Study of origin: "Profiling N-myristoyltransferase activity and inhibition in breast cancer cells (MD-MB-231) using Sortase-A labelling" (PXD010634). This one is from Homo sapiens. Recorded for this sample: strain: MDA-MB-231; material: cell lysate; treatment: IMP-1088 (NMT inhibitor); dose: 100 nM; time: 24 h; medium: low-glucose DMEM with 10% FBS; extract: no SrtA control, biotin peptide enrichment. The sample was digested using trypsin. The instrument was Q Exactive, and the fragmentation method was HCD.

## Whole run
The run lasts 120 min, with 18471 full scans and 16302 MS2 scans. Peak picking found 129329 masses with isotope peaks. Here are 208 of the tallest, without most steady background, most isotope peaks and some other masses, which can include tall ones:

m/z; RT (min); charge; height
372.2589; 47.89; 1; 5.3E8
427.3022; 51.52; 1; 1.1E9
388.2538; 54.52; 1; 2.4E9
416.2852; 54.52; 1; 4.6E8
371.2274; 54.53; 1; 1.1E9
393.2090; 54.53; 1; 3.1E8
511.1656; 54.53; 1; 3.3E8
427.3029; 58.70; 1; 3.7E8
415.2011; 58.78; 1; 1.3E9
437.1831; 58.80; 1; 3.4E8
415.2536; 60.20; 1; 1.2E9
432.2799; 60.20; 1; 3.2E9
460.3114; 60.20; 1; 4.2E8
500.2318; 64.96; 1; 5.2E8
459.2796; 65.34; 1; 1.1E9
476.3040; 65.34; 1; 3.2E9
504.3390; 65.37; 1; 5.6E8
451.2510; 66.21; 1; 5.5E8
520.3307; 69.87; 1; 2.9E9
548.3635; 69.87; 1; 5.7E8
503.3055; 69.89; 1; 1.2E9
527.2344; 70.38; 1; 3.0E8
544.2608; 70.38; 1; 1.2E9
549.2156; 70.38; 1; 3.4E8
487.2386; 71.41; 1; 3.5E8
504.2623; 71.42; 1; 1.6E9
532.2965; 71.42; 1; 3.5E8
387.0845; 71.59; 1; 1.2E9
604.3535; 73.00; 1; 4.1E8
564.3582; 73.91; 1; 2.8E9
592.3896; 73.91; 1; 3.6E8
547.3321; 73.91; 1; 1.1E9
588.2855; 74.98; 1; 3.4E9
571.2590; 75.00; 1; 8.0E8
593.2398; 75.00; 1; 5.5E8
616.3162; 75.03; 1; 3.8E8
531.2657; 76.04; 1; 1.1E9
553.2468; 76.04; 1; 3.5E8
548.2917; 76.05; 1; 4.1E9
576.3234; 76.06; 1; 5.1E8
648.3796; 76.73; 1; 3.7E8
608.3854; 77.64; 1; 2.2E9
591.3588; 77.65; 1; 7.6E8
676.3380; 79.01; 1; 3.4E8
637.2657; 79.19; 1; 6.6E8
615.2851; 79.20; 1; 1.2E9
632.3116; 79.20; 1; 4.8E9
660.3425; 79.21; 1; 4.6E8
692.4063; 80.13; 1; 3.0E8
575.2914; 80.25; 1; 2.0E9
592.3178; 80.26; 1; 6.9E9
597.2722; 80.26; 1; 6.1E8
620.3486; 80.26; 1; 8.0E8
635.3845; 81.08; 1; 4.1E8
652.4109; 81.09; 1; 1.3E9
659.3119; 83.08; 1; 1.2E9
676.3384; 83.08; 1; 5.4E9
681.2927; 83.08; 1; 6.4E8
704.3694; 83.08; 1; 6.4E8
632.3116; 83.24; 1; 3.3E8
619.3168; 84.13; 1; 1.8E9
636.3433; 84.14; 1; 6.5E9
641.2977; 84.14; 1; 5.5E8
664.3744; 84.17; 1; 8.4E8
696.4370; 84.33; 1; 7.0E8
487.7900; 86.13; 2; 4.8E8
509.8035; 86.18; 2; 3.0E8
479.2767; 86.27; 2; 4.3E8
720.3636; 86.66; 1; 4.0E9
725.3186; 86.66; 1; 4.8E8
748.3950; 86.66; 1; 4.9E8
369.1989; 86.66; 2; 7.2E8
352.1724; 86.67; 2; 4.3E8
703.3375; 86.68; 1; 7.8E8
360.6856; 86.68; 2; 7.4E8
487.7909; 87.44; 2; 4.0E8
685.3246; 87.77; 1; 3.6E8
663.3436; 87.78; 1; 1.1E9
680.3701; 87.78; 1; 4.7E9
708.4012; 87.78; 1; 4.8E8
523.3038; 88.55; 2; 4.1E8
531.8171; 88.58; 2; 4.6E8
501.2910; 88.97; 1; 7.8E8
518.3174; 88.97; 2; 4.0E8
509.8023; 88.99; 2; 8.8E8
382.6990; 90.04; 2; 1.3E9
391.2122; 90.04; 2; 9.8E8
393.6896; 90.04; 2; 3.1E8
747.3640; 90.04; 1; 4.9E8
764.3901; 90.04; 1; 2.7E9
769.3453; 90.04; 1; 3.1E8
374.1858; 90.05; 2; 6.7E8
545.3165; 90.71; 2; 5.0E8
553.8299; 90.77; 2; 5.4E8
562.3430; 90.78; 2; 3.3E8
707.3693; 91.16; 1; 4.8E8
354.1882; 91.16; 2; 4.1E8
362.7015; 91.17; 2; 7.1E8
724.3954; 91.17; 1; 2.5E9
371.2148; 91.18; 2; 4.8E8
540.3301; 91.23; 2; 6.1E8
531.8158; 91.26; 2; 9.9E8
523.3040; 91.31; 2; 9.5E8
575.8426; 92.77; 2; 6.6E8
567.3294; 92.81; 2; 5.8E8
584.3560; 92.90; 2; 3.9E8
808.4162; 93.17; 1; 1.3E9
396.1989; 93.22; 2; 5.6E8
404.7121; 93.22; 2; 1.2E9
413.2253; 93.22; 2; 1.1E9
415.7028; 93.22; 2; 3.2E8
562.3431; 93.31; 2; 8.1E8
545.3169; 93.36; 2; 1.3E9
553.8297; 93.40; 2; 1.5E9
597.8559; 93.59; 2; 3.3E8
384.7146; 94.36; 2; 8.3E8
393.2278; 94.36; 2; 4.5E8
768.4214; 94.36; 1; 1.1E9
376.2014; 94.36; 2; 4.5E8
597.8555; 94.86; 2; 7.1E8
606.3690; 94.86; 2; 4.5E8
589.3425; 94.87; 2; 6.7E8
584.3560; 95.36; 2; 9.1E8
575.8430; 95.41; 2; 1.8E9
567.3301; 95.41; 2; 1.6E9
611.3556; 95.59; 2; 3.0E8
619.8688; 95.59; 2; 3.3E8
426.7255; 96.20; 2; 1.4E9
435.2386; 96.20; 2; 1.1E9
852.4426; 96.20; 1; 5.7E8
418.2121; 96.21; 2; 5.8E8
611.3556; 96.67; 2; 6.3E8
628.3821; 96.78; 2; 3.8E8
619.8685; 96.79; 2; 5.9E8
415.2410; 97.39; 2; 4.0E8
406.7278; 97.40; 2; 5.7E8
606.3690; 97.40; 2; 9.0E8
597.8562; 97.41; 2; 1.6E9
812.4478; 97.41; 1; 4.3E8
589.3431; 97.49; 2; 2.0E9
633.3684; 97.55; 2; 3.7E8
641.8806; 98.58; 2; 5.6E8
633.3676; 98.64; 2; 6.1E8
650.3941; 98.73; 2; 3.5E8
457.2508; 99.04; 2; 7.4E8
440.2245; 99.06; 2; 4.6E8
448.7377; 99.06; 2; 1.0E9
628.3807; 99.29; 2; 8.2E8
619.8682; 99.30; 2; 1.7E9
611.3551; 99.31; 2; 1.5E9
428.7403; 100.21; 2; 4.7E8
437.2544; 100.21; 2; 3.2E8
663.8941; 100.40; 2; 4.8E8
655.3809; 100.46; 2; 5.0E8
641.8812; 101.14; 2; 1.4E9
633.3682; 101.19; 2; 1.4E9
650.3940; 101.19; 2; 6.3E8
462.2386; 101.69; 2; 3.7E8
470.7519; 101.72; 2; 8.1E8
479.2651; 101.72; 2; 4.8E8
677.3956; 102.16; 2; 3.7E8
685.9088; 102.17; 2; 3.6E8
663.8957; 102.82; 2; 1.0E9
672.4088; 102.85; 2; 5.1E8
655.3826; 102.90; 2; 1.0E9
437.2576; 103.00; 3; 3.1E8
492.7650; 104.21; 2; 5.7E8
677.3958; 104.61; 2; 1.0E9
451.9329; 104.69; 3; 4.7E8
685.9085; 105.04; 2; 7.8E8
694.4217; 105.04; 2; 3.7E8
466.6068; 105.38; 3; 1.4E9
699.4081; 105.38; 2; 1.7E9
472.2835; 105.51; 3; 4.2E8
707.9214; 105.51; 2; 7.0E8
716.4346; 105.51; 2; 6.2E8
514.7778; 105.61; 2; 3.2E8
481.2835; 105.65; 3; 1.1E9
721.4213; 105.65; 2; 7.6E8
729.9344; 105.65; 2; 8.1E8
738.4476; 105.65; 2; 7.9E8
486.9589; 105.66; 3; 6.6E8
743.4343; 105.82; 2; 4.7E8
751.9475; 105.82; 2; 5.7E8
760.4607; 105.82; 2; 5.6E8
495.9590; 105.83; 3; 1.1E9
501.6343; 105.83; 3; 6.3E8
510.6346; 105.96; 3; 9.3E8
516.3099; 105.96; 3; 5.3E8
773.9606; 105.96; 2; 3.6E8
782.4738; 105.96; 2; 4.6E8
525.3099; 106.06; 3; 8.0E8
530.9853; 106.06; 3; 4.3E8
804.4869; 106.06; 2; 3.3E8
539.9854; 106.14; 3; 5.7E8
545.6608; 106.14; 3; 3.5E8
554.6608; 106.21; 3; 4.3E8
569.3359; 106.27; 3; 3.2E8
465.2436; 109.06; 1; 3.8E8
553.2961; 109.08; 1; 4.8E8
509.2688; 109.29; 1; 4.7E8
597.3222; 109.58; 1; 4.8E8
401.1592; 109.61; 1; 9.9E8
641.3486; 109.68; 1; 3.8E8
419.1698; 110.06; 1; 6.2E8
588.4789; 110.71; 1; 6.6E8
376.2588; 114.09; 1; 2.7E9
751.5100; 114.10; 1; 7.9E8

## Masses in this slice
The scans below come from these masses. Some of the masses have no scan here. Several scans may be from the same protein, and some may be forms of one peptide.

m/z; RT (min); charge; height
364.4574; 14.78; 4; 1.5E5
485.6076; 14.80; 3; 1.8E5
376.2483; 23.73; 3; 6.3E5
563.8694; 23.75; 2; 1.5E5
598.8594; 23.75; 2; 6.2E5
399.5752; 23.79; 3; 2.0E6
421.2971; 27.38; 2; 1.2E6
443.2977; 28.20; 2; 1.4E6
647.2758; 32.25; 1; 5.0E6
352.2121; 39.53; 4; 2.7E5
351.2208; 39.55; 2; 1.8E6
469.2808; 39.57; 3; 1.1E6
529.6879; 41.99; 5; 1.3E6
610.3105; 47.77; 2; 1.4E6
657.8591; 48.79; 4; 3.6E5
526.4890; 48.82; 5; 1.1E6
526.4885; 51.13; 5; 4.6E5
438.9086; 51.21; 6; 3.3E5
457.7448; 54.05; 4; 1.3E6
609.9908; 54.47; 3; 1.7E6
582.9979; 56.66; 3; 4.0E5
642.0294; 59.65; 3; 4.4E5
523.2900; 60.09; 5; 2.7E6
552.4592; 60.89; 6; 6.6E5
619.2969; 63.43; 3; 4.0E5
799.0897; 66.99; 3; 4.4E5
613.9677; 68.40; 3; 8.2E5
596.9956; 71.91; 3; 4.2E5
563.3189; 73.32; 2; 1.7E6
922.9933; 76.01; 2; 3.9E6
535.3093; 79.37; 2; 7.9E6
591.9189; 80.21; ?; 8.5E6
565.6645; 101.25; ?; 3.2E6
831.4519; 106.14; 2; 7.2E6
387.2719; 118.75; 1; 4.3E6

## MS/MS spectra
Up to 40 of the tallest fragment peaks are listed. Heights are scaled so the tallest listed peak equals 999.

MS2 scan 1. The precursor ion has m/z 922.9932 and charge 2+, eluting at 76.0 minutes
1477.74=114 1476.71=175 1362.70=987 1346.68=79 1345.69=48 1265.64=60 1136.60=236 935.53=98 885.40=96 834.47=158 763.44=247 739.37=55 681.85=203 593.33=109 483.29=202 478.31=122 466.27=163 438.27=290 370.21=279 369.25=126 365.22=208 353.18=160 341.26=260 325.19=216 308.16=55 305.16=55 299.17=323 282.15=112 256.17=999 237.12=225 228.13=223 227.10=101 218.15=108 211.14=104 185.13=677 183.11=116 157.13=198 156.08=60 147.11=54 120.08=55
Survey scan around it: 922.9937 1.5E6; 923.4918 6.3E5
Peak annotations:
mz,ion
147.11,y1
218.15,y2
365.22,y3
478.31,y4
593.33,y5
763.44,y7
834.47,y8
935.53,y9
1136.60,y11
1265.64,y12
1362.70,y13
681.85,y13(2+)
185.13,b2
256.17,b3
369.25,b4
483.29,b5
466.27,b5-NH3
157.13,a2
341.26,a4
227.10,int. PE
228.13,int. LN
299.17,int. ALN
325.19,int. LNP
370.21,int. AALN
120.08,immonium F
Best candidate: LAALNPESNTAGLDIFAK 0.99

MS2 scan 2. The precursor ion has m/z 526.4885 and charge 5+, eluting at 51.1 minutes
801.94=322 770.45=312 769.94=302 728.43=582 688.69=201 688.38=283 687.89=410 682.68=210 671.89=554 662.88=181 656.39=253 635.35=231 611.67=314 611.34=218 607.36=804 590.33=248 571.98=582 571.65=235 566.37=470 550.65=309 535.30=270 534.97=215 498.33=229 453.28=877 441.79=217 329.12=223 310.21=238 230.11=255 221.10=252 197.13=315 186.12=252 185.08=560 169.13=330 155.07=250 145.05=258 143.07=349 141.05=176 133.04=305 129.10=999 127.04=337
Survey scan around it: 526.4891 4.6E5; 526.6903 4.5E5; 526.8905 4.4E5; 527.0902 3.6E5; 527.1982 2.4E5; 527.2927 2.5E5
Peak annotations:
mz,ion
441.79,y7(2+)
498.33,y8(2+)
607.36,y10(2+)
671.89,y11(2+)
728.43,y12(2+)
801.94,y13(2+)
534.97,y13(3+)
611.34,y15(3+)
453.28,b5
566.37,b6
662.88,y11-H2O(2+)
310.21,int. PVI
133.04,immonium C(cam)
535.30,y13(3+) iso1
611.67,y15(3+) iso1
Best candidate: AGKPVIC(+57.02)ATQM(+15.99)LESMIKKPRPTR 0.90

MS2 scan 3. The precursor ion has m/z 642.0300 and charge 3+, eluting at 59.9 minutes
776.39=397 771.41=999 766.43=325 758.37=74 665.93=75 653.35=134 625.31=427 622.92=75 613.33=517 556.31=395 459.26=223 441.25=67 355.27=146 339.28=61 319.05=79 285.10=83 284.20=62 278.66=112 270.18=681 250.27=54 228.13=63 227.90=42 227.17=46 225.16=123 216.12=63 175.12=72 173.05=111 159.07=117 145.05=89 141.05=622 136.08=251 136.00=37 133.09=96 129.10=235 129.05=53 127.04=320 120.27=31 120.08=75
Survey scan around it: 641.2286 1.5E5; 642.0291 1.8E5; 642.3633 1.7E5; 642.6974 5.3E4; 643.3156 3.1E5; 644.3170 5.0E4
Peak annotations:
mz,ion
459.26,y5
556.31,y6
278.66,y6(2+)
613.33,y7
776.39,y8
771.41,y15(2+)
270.18,b3
441.25,y5-H2O
129.10,a2
284.20,int. GII
653.35,int. PPKGC(+57.02)L
136.08,immonium Y
Best candidate: VGIIPPKGC(+57.02)LLYGPPGTGK 0.90

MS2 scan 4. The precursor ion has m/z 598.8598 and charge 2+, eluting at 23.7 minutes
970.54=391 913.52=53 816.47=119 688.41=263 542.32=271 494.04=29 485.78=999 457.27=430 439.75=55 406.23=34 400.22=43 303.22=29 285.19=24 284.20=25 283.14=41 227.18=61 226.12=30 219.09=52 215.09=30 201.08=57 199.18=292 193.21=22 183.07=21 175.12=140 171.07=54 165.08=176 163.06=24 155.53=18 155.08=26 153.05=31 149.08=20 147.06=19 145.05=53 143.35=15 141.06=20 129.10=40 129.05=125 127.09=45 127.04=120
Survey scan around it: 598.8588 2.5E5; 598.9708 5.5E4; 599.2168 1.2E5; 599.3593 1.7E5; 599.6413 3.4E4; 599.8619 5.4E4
Peak annotations:
mz,ion
175.12,y1
303.22,y2
688.41,y6
816.47,y7
913.52,y8
457.27,y8(2+)
970.54,y9
485.78,y9(2+)
542.32,y10(2+)
227.18,b2
284.20,b3
400.22,y7-NH3(2+)
199.18,a2
127.09,int. GP-CO
155.08,int. GP
226.12,int. PQ
283.14,int. GPQ
Best candidate: ILGPQGNTIKR 0.99

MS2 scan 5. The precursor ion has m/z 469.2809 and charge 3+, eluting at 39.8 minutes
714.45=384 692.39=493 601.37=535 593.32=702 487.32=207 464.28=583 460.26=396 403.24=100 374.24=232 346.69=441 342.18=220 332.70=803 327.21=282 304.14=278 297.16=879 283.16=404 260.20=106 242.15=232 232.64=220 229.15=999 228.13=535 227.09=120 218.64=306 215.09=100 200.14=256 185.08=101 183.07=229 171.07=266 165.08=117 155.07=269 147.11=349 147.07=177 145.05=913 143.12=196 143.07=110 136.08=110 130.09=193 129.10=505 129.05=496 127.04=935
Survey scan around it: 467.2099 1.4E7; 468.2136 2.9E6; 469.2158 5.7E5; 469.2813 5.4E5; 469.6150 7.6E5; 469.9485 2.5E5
Peak annotations:
mz,ion
147.11,y1
260.20,y2
374.24,y3
487.32,y4
601.37,y5
714.45,y6
327.21,b3
464.28,b4
232.64,b4(2+)
593.32,b5
297.16,b5(2+)
692.39,b6
346.69,b6(2+)
403.24,b7(2+)
460.26,b8(2+)
129.10,y1-H2O
130.09,y1-NH3
143.12,a2
200.14,int. IN-CO
228.13,int. IN
342.18,int. NIN
Best candidate: GIRHEVININLK 0.99

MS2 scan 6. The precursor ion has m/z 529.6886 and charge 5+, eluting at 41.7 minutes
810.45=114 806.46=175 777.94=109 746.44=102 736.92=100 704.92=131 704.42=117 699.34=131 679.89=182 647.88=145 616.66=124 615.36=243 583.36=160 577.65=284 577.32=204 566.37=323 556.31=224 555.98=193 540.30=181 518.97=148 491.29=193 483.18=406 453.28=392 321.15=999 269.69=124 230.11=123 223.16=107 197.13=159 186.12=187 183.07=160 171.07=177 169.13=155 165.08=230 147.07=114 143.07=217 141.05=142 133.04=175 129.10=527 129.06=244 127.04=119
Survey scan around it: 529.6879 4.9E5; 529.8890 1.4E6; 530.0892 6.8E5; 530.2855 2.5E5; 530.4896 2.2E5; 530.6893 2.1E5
Against scan 2, this peptide measures about 16.00 Da heavier. Recurring here: that scan's b5 and b6. Shifted by that mass, divided by the ion's charge: scan 2's y10(2+) to 615.36, y11(2+) to 679.89, y13(3+) to 540.30, y15(3+) to 616.66.
Peak annotations:
mz,ion
615.36,y10(2+)
679.89,y11(2+)
491.29,y12(3+)
540.30,y13(3+)
616.66,y15(3+)
453.28,b5
566.37,b6
583.36,y10-CH4SO(2+)
647.88,y11-CH4SO(2+)
699.34,b13-H2O(2+)
133.04,immonium C(cam)
Best candidate: AGKPVIC(+57.02)ATQM(+15.99)LESM(+15.99)IKKPRPTR 0.90

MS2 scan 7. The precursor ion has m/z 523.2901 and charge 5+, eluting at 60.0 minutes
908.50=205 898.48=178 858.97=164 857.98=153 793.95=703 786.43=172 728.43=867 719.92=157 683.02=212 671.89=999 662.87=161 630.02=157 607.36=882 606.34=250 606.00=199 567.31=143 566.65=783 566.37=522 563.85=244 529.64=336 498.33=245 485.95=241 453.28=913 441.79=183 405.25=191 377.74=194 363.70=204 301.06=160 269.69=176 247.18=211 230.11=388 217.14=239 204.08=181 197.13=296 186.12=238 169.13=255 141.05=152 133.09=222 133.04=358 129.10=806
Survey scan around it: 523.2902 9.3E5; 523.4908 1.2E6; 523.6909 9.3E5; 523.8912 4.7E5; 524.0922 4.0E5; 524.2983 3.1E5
Compared with scan 2, this peptide measures about 15.99 Da lighter. Recurring here: scan 2's b5, b6, y7(2+), y8(2+), y10(2+), y11(2+) and y12(2+). Shifted by that mass, divided by the ion's charge: scan 2's y13(2+) to 793.95, y13(3+) to 529.64, y15(3+) to 606.00.
Peak annotations:
mz,ion
377.74,y6(2+)
441.79,y7(2+)
498.33,y8(2+)
563.85,y9(2+)
607.36,y10(2+)
405.25,y10(3+)
671.89,y11(2+)
728.43,y12(2+)
485.95,y12(3+)
793.95,y13(2+)
529.64,y13(3+)
857.98,y14(2+)
908.50,y15(2+)
606.00,y15(3+)
683.02,y17(3+)
453.28,b5
566.37,b6
363.70,b7(2+)
898.48,b9
662.87,y11-H2O(2+)
719.92,y12-NH3(2+)
169.13,int. PV-CO
186.12,int. GK
197.13,int. PV
230.11,int. TQ
133.04,immonium C(cam)
606.34,y15(3+) iso1
Best candidate: AGKPVIC(+57.02)ATQMLESMIKKPRPTR 0.99

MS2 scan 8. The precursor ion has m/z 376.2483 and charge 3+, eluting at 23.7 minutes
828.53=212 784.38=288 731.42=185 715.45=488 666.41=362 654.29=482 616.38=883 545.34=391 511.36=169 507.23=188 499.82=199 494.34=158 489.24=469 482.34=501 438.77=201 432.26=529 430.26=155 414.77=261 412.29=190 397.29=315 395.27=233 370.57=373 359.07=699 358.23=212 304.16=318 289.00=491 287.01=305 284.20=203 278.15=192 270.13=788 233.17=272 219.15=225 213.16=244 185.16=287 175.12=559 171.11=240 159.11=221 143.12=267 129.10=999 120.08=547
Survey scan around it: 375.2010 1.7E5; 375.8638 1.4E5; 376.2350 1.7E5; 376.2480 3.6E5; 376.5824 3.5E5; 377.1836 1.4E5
Peak annotations:
mz,ion
175.12,y1
304.16,y2
432.26,y3
545.34,y4
616.38,y5
715.45,y6
358.23,y6(2+)
828.53,y7
414.77,y7(2+)
499.82,y9(2+)
412.29,b4
511.36,b5
395.27,b4-NH3
494.34,b5-NH3
370.57,precursor-NH3(3+)
284.20,int. AVL
Best candidate: KAVLVALKER 0.99

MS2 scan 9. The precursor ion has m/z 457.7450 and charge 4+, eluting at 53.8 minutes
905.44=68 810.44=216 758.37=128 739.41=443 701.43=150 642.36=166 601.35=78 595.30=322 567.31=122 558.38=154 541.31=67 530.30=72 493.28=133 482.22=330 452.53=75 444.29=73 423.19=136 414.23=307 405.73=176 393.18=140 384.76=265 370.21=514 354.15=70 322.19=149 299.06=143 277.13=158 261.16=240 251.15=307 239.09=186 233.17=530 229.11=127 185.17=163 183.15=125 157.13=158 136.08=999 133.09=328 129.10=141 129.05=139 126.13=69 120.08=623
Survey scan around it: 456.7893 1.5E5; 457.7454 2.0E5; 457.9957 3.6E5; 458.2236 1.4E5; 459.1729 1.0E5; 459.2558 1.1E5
Peak annotations:
mz,ion
541.31,y5
642.36,y6
739.41,y7
370.21,y7(2+)
810.44,y8
405.73,y8(2+)
251.15,b2
322.19,b3
482.22,b4
595.30,b5
758.37,b6
905.44,b7
129.10,y1-H2O
233.17,int. FI-CO
261.16,int. FI
120.08,immonium F
136.08,immonium Y
Best candidate: IHAC(+57.02)LYFIAPTGHSLK 0.99

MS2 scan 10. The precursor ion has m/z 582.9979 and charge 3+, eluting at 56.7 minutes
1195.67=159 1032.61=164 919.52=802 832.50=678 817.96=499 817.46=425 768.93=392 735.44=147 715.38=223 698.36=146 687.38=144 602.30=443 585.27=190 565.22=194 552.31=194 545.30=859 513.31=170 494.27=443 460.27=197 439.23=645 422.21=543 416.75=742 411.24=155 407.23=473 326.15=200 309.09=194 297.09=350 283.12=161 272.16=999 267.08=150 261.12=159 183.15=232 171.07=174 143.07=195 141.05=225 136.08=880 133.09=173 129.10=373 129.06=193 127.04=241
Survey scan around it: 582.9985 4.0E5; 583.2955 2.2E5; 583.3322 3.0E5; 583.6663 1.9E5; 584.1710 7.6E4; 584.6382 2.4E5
Peak annotations:
mz,ion
407.23,y3
494.27,y4
735.44,y6
832.50,y7
416.75,y7(2+)
919.52,y8
460.27,y8(2+)
1032.61,y9
1195.67,y10
768.93,y14(2+)
817.46,y15(2+)
545.30,y15(3+)
439.23,b5
552.31,b6
715.38,b7
129.10,y1-H2O
422.21,b5-NH3
698.36,b7-NH3
183.15,a2
411.24,a5
687.38,a7
261.12,int. PY
326.15,int. PGGN
602.30,int. PGGNIY
136.08,immonium Y
817.96,y15(2+) iso1
Best candidate: IPGGNIYISPLKSPYK 0.99

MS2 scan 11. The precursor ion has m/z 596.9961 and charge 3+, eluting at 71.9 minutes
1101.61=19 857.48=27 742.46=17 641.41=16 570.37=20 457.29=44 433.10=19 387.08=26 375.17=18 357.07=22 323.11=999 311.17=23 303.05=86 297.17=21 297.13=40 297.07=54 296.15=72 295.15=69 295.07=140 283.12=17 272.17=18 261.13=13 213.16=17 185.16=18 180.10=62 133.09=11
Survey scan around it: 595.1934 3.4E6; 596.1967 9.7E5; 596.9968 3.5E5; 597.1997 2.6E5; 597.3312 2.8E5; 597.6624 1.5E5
Peak annotations:
mz,ion
272.17,y2
457.29,y4
570.37,y5
641.41,y6
742.46,y7
857.48,y8
1101.61,y10
261.13,b2
375.17,b3
311.17,b3-CH4SO
Best candidate: IM(+15.99)NLTVMLDTALGKPR 0.90

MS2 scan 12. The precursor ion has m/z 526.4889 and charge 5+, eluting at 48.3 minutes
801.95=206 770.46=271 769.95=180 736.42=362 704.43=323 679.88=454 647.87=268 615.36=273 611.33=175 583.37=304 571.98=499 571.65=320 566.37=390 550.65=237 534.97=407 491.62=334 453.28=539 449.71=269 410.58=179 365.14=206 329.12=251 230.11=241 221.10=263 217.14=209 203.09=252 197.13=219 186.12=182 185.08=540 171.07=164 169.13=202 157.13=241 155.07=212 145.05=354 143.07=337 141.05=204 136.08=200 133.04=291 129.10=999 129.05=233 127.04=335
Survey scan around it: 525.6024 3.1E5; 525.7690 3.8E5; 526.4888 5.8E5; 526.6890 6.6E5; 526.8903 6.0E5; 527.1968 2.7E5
The same precursor as scan 2, but 3 min earlier. A modification may sit on another residue here, which would move the fragments between the two sites. Recurring here: that scan's b5, b6, y13(2+), y13(3+) and y15(3+).
Peak annotations:
mz,ion
615.36,y10(2+)
410.58,y10(3+)
679.88,y11(2+)
736.42,y12(2+)
801.95,y13(2+)
534.97,y13(3+)
611.33,y15(3+)
453.28,b5
566.37,b6
769.95,y13-CH4SO(2+)
133.04,immonium C(cam)
Best candidate: AGKPVIC(+57.02)ATQMLESM(+15.99)IKKPRPTR 0.90

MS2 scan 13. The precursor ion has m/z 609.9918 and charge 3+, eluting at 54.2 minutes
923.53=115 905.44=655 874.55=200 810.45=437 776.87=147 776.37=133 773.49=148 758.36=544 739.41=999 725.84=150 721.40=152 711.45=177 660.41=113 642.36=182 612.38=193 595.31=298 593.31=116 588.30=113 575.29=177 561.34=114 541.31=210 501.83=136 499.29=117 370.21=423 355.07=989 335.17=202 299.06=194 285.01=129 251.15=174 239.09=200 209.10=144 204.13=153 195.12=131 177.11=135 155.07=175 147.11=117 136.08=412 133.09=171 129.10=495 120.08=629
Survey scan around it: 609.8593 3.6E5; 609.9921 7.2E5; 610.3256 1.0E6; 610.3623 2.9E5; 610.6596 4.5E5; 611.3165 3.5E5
The same neutral mass as scan 9, in a different charge state and at about the same time. Shared peaks include that scan's b5, b6, b7, y5, y6, y7, y7(2+) and y8.
Peak annotations:
mz,ion
147.11,y1
541.31,y5
642.36,y6
739.41,y7
370.21,y7(2+)
810.45,y8
923.53,y9
251.15,b2
595.31,b5
758.36,b6
905.44,b7
129.10,y1-H2O
721.40,y7-H2O
209.10,int. HA
593.31,int. PTGHSL
120.08,immonium F
136.08,immonium Y
Best candidate: IHAC(+57.02)LYFIAPTGHSLK 0.99

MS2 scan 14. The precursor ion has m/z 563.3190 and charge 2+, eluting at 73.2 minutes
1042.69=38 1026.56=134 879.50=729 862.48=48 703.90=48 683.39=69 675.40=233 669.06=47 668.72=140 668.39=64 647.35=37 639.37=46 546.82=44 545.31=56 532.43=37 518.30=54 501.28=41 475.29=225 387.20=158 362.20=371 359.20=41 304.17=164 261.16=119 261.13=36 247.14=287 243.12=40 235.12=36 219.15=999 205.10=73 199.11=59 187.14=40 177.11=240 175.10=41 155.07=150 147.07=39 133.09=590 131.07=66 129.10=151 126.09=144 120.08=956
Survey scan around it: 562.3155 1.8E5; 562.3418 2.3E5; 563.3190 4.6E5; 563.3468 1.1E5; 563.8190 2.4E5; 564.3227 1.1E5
Peak annotations:
mz,ion
261.16,y2
362.20,y3
475.29,y4
675.40,y6
879.50,y8
1026.56,y9
247.14,b2
304.17,b3
129.10,y1-H2O
219.15,a2
205.10,int. FG
120.08,immonium F
Best candidate: VFGFSLITNK 0.99

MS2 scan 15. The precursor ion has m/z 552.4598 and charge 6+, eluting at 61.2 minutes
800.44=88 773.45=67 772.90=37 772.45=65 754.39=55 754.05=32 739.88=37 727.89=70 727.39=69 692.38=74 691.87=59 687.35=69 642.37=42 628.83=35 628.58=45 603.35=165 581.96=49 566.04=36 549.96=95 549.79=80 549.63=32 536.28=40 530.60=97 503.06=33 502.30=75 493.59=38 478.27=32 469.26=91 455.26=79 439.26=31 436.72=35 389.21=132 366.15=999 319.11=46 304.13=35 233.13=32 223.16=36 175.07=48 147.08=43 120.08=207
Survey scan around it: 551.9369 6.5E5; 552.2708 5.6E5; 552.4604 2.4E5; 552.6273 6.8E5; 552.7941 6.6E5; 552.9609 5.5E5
Peak annotations:
mz,ion
739.88,y12(2+)
493.59,y12(3+)
536.28,y13(3+)
581.96,y14(3+)
754.05,y19(3+)
687.35,b6
800.44,b7
469.26,b8(2+)
691.87,b12(2+)
727.39,b13(2+)
478.27,y8-NH3(2+)
772.45,a7
549.63,precursor-NH3(6+)
120.08,immonium F
549.79,precursor-NH3(6+) iso1
549.96,precursor-NH3(6+) iso2
692.38,b12(2+) iso1
727.89,b13(2+) iso1
754.39,y19(3+) iso1
Best candidate: FSRPAQLHIGFQALHQFC(+57.02)AQHGRPPRPR 0.90

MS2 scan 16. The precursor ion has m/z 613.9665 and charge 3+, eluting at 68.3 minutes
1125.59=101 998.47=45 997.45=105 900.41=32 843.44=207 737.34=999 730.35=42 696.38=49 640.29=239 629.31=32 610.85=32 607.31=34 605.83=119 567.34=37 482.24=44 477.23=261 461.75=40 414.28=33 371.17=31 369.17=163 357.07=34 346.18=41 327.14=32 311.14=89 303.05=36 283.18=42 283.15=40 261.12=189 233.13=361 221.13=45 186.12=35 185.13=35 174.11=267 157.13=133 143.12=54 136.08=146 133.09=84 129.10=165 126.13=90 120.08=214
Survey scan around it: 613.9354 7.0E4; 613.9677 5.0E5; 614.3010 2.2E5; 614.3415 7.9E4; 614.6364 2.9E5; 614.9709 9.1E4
Peak annotations:
mz,ion
346.18,y3
477.23,y4
640.29,y5
737.34,y6
369.17,y6(2+)
900.41,y7
997.45,y8
186.12,b2
696.38,b6
843.44,b7
461.75,b8-H2O(2+)
233.13,int. PY-CO
261.12,int. PY
283.15,int. YF-CO
311.14,int. YF
120.08,immonium F
136.08,immonium Y
Best candidate: GKYFVTFPYPYMNGR 0.99

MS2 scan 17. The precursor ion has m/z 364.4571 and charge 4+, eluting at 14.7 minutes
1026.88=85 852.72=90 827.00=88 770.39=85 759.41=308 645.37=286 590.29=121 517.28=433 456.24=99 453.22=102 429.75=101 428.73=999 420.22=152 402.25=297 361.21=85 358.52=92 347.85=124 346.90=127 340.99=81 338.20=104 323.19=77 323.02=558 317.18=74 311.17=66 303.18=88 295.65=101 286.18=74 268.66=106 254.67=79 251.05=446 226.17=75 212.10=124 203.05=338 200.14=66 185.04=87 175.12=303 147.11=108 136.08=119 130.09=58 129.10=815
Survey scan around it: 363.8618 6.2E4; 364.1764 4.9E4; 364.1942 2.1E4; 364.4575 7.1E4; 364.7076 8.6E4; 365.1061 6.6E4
Peak annotations:
mz,ion
175.12,y1
303.18,y2
402.25,y3
517.28,y4
645.37,y5
323.19,y5(2+)
759.41,y6
428.73,y7(2+)
420.22,y7-NH3(2+)
Best candidate: VKAQTAPNKDVQR 0.99

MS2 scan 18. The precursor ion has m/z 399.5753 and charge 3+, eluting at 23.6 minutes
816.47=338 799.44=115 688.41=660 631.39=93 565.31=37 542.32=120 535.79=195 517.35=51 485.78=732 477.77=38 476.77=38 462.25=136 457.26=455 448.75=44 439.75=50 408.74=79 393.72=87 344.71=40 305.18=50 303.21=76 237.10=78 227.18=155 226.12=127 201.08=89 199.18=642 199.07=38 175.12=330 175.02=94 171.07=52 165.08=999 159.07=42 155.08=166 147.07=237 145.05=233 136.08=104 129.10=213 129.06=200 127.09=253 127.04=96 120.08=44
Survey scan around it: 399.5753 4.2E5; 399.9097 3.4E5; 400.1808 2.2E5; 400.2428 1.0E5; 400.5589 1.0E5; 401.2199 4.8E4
Same neutral mass as scan 4, in a different charge state and at about the same time. The peaks in common include scan 4's b2, y1, y2, y6, y7, y8(2+), y9(2+) and y10(2+).
Peak annotations:
mz,ion
175.12,y1
303.21,y2
517.35,y4
631.39,y5
688.41,y6
344.71,y6(2+)
816.47,y7
408.74,y7(2+)
457.26,y8(2+)
305.18,y8(3+)
485.78,y9(2+)
542.32,y10(2+)
227.18,b2
799.44,y7-NH3
448.75,y8-NH3(2+)
476.77,y9-H2O(2+)
199.18,a2
127.09,int. GP-CO
155.08,int. GP
226.12,int. PQ
Best candidate: ILGPQGNTIKR 0.99

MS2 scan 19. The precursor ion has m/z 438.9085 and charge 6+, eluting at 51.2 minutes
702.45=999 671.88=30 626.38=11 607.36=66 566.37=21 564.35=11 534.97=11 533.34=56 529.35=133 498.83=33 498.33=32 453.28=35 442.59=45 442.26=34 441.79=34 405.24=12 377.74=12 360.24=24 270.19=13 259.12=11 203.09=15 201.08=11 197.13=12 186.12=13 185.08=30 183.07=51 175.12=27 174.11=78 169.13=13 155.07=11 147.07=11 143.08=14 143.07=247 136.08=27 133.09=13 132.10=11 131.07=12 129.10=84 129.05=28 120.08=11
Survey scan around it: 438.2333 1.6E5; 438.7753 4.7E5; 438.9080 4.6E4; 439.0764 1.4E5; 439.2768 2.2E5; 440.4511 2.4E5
The same neutral mass as scan 12, at another charge, but 3 min later. A modification may sit on another residue here, which would move the fragments between the two sites. Shared peaks include that scan's b5, b6 and y13(3+).
Peak annotations:
mz,ion
175.12,y1
626.38,y5
377.74,y6(2+)
441.79,y7(2+)
498.33,y8(2+)
607.36,y10(2+)
405.24,y10(3+)
671.88,y11(2+)
534.97,y13(3+)
453.28,b5
566.37,b6
120.08,b3-H2O(2+)
498.83,y8(2+) iso1
Best candidate: AGKPVIC(+57.02)ATQM(+15.99)LESMIKKPRPTR 0.90

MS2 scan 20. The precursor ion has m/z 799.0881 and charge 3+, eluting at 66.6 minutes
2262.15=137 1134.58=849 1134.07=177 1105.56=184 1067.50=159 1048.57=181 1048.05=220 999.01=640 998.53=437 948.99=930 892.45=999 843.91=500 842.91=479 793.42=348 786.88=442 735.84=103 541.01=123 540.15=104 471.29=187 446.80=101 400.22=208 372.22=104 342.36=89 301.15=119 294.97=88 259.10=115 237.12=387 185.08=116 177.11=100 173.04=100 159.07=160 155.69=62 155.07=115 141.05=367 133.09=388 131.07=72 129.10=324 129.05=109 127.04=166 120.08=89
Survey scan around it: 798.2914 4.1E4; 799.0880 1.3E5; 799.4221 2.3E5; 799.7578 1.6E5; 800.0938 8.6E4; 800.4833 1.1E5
Peak annotations:
mz,ion
1067.50,y10
735.84,y13(2+)
842.91,y15(2+)
892.45,y16(2+)
948.99,y17(2+)
998.53,y18(2+)
1048.05,y19(2+)
1105.56,y20(2+)
1134.07,y21(2+)
301.15,b3
400.22,b4
372.22,a4
793.42,precursor-NH3(3+)
120.08,immonium F
Best candidate: KGDVVIVLTGW(+3.99)RPGSGFTNTMR 0.35 / something unlisted 0.65

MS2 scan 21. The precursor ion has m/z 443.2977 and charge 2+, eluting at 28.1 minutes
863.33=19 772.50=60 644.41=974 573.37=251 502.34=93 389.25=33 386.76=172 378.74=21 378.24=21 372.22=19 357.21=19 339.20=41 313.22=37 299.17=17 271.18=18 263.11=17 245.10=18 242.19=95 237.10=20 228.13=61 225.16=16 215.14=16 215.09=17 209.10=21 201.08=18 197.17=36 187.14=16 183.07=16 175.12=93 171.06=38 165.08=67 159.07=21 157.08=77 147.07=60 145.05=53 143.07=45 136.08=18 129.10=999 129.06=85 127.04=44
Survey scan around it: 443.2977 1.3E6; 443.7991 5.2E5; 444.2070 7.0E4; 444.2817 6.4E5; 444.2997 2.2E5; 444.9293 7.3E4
Peak annotations:
mz,ion
175.12,y1
389.25,y3
502.34,y4
573.37,y5
644.41,y6
772.50,y7
386.76,y7(2+)
242.19,b2
313.22,b3
271.18,y2-NH3
372.22,y3-NH3
378.24,y7-NH3(2+)
225.16,b2-NH3
187.14,int. IT-CO
215.14,int. IT
357.21,int. AAIT
Best candidate: LKAAITIR 0.99

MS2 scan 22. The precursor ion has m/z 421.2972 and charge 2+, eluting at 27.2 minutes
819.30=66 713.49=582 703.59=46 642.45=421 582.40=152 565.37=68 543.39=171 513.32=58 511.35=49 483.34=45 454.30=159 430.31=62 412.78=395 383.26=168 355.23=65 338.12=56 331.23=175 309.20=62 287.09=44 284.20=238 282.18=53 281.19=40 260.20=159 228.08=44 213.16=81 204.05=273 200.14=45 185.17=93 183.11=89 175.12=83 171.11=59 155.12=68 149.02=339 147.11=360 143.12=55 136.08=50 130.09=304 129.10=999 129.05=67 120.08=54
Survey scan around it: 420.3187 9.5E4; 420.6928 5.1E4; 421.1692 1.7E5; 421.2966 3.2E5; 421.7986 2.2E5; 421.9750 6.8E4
Relative to scan 8, the neutral mass is about 285.14 Da lighter. Shared peaks include scan 8's b5. Moved by the same mass: scan 8's y3 to 147.11 (y1 here), y4 to 260.20 (y2 here), y5 to 331.23 (y3 here), y6 to 430.31 (y4 here), y7 to 543.39 (y5 here).
Peak annotations:
mz,ion
147.11,y1
260.20,y2
331.23,y3
430.31,y4
543.39,y5
642.45,y6
713.49,y7
200.14,b2
511.35,b5
582.40,b6
129.10,y1-H2O
130.09,y1-NH3
183.11,b2-NH3
281.19,b3-H2O
282.18,b3-NH3
565.37,b6-NH3
412.78,precursor-NH3(2+)
143.12,int. AV-CO
171.11,int. AV
185.17,int. VL-CO
213.16,int. VL
284.20,int. AVL
383.26,int. AVLV
Best candidate: KAVLVALK 0.99

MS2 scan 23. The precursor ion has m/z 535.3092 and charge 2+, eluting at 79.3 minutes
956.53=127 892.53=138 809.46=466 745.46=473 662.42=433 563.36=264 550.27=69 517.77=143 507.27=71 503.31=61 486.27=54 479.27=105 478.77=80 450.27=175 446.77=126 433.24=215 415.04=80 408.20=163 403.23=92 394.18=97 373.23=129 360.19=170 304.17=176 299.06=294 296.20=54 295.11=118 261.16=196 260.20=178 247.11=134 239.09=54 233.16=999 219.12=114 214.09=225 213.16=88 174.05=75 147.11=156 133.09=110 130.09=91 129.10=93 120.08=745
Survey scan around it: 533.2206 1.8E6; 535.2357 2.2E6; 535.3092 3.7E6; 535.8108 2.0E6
Peak annotations:
mz,ion
147.11,y1
260.20,y2
450.27,y3
563.36,y4
662.42,y5
809.46,y6
956.53,y7
478.77,y7(2+)
261.16,b2
408.20,b3
507.27,b4
129.10,y1-H2O
130.09,y1-NH3
433.24,y3-NH3
745.46,y6-CH4SO
892.53,y7-CH4SO
446.77,y7-CH4SO(2+)
233.16,a2
479.27,a4
503.31,precursor-CH4SO(2+)
213.16,int. VL
219.12,int. M(+15.99)V-CO
247.11,int. M(+15.99)V
295.11,int. FM(+15.99)
304.17,int. LW(+3.99)
360.19,int. M(+15.99)VL
394.18,int. FM(+15.99)V
403.23,int. VLW(+3.99)
550.27,int. M(+15.99)VLW(+3.99)
120.08,immonium F
Best candidate: LFM(+15.99)VLW(+3.99)LK 0.90

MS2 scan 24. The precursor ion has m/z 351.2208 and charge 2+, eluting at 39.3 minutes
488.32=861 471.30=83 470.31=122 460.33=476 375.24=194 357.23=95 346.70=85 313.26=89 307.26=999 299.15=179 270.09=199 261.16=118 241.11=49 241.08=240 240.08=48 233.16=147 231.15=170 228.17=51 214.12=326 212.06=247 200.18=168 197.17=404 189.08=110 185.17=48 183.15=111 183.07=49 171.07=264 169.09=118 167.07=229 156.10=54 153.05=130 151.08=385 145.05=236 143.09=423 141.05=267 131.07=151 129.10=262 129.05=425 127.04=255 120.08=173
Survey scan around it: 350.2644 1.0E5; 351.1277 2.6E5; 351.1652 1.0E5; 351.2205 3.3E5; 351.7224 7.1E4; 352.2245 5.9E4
Peak annotations:
mz,ion
375.24,y3
488.32,y4
214.12,b3
357.23,y3-H2O
470.31,y4-H2O
Best candidate: AAAILSR 0.25 / AAALISR 0.25 / something unlisted 0.50
These differ only by I and L, which have the same mass.

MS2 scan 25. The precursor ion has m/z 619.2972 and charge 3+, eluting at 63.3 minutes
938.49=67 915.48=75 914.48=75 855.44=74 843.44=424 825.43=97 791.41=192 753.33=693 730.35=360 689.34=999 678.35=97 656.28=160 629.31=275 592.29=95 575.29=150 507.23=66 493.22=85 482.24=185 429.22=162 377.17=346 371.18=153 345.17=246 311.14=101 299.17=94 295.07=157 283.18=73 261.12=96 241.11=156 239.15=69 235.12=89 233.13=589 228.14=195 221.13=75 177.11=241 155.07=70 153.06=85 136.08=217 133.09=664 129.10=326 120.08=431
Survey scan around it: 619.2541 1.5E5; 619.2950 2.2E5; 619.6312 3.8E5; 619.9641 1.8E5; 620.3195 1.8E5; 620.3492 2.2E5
Against scan 16, this peptide measures about 15.99 Da heavier. The peaks in common include scan 16's b7. Moved by the same mass, divided by the ion's charge: that scan's y4 to 493.22, y5 to 656.28, y6 to 753.33, y6(2+) to 377.17.
Peak annotations:
mz,ion
493.22,y4
656.28,y5
753.33,y6
377.17,y6(2+)
507.23,y8(2+)
843.44,b7
429.22,y4-CH4SO
592.29,y5-CH4SO
689.34,y6-CH4SO
345.17,y6-CH4SO(2+)
825.43,b7-H2O
120.08,immonium F
136.08,immonium Y
Best candidate: GKYFVTFPYPYM(+15.99)NGR 0.90

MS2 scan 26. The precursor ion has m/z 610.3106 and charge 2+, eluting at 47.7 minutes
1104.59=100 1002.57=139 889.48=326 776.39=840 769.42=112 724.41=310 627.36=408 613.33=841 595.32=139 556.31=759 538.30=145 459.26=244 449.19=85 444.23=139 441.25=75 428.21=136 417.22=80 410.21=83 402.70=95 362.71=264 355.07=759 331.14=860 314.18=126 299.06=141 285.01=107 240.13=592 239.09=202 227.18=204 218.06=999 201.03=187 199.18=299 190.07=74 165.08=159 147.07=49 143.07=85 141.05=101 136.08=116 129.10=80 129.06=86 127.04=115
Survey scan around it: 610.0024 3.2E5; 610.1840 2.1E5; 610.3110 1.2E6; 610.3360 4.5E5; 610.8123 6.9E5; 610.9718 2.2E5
Against scan 3, this peptide measures about 704.46 Da lighter. Recurring here: that scan's y5, y6, y7 and y8.
Peak annotations:
mz,ion
459.26,y5
556.31,y6
613.33,y7
776.39,y8
889.48,y9
1002.57,y10
218.06,b2
331.14,b3
444.23,b4
129.10,y1-H2O
441.25,y5-H2O
538.30,y6-H2O
595.32,y7-H2O
190.07,a2
199.18,int. LL-CO
227.18,int. LL
410.21,int. PPGTG
136.08,immonium Y
Best candidate: GC(+57.02)LLYGPPGTGK 0.99

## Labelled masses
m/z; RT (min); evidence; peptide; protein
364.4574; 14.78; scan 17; VKAQTAPNKDVQR; AARS1
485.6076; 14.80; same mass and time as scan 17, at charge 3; VKAQTAPNKDVQR; AARS1
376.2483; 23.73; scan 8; KAVLVALKER; VARS1
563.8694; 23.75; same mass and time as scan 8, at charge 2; KAVLVALKER; VARS1
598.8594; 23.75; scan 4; ILGPQGNTIKR; KHDRBS1
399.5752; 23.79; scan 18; ILGPQGNTIKR; KHDRBS1
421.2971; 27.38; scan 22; KAVLVALK; VARS1
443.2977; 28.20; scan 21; LKAAITIR; ABCE1
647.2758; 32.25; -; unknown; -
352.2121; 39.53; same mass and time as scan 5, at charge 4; GIRHEVININLK; GSTO1
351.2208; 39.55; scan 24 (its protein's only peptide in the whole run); AAAILSR (only a guess); GIPR (or a close relative), if the peptide is right (rests on one peptide)
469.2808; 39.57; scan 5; GIRHEVININLK; GSTO1
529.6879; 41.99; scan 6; AGKPVIC(+57.02)ATQM(+15.99)LESM(+15.99)IKKPRPTR; PKM
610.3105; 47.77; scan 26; GC(+57.02)LLYGPPGTGK; PSMC6
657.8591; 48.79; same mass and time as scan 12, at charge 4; AGKPVIC(+57.02)ATQMLESM(+15.99)IKKPRPTR; PKM
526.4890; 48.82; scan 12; AGKPVIC(+57.02)ATQMLESM(+15.99)IKKPRPTR; PKM
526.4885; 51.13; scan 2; AGKPVIC(+57.02)ATQM(+15.99)LESMIKKPRPTR; PKM
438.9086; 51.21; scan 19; AGKPVIC(+57.02)ATQM(+15.99)LESMIKKPRPTR; PKM
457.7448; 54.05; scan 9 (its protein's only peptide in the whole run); IHAC(+57.02)LYFIAPTGHSLK; SEPTIN11 (rests on one peptide)
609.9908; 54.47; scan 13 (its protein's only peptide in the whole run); IHAC(+57.02)LYFIAPTGHSLK; SEPTIN11 (rests on one peptide)
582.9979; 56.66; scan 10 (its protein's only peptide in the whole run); IPGGNIYISPLKSPYK; RB1 (rests on one peptide)
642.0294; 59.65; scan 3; VGIIPPKGC(+57.02)LLYGPPGTGK; PSMC6
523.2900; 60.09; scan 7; AGKPVIC(+57.02)ATQMLESMIKKPRPTR; PKM
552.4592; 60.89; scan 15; FSRPAQLHIGFQALHQFC(+57.02)AQHGRPPRPR; UBA1
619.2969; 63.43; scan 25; GKYFVTFPYPYM(+15.99)NGR; LARS1
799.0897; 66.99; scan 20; KGDVVIVLTGW(+3.99)RPGSGFTNTMR (only a guess); PKM, if the peptide is right
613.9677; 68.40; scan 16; GKYFVTFPYPYMNGR; LARS1
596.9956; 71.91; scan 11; IM(+15.99)NLTVMLDTALGKPR; NUDCD1
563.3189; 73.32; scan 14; VFGFSLITNK; PNP
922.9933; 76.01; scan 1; LAALNPESNTAGLDIFAK; CLIC1
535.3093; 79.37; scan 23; LFM(+15.99)VLW(+3.99)LK; CLIC1
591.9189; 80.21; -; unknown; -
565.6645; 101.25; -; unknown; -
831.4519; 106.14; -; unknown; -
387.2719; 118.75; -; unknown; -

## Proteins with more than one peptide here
- Scans 1 and 23: 2 peptides of Chloride intracellular channel protein 1 (CLIC1, O00299). These scans cover residues 30-37 and 96-113 of its 241 residues.
- Scans 3 and 26: 2 peptides of 26S proteasome regulatory subunit 10B (PSMC6, P62333). These scans cover residues 162-180 of its 389 residues.
- Scans 8 and 22: 2 peptides of Valine--tRNA ligase (VARS1, P26640). These scans cover residues 638-647 of its 1264 residues.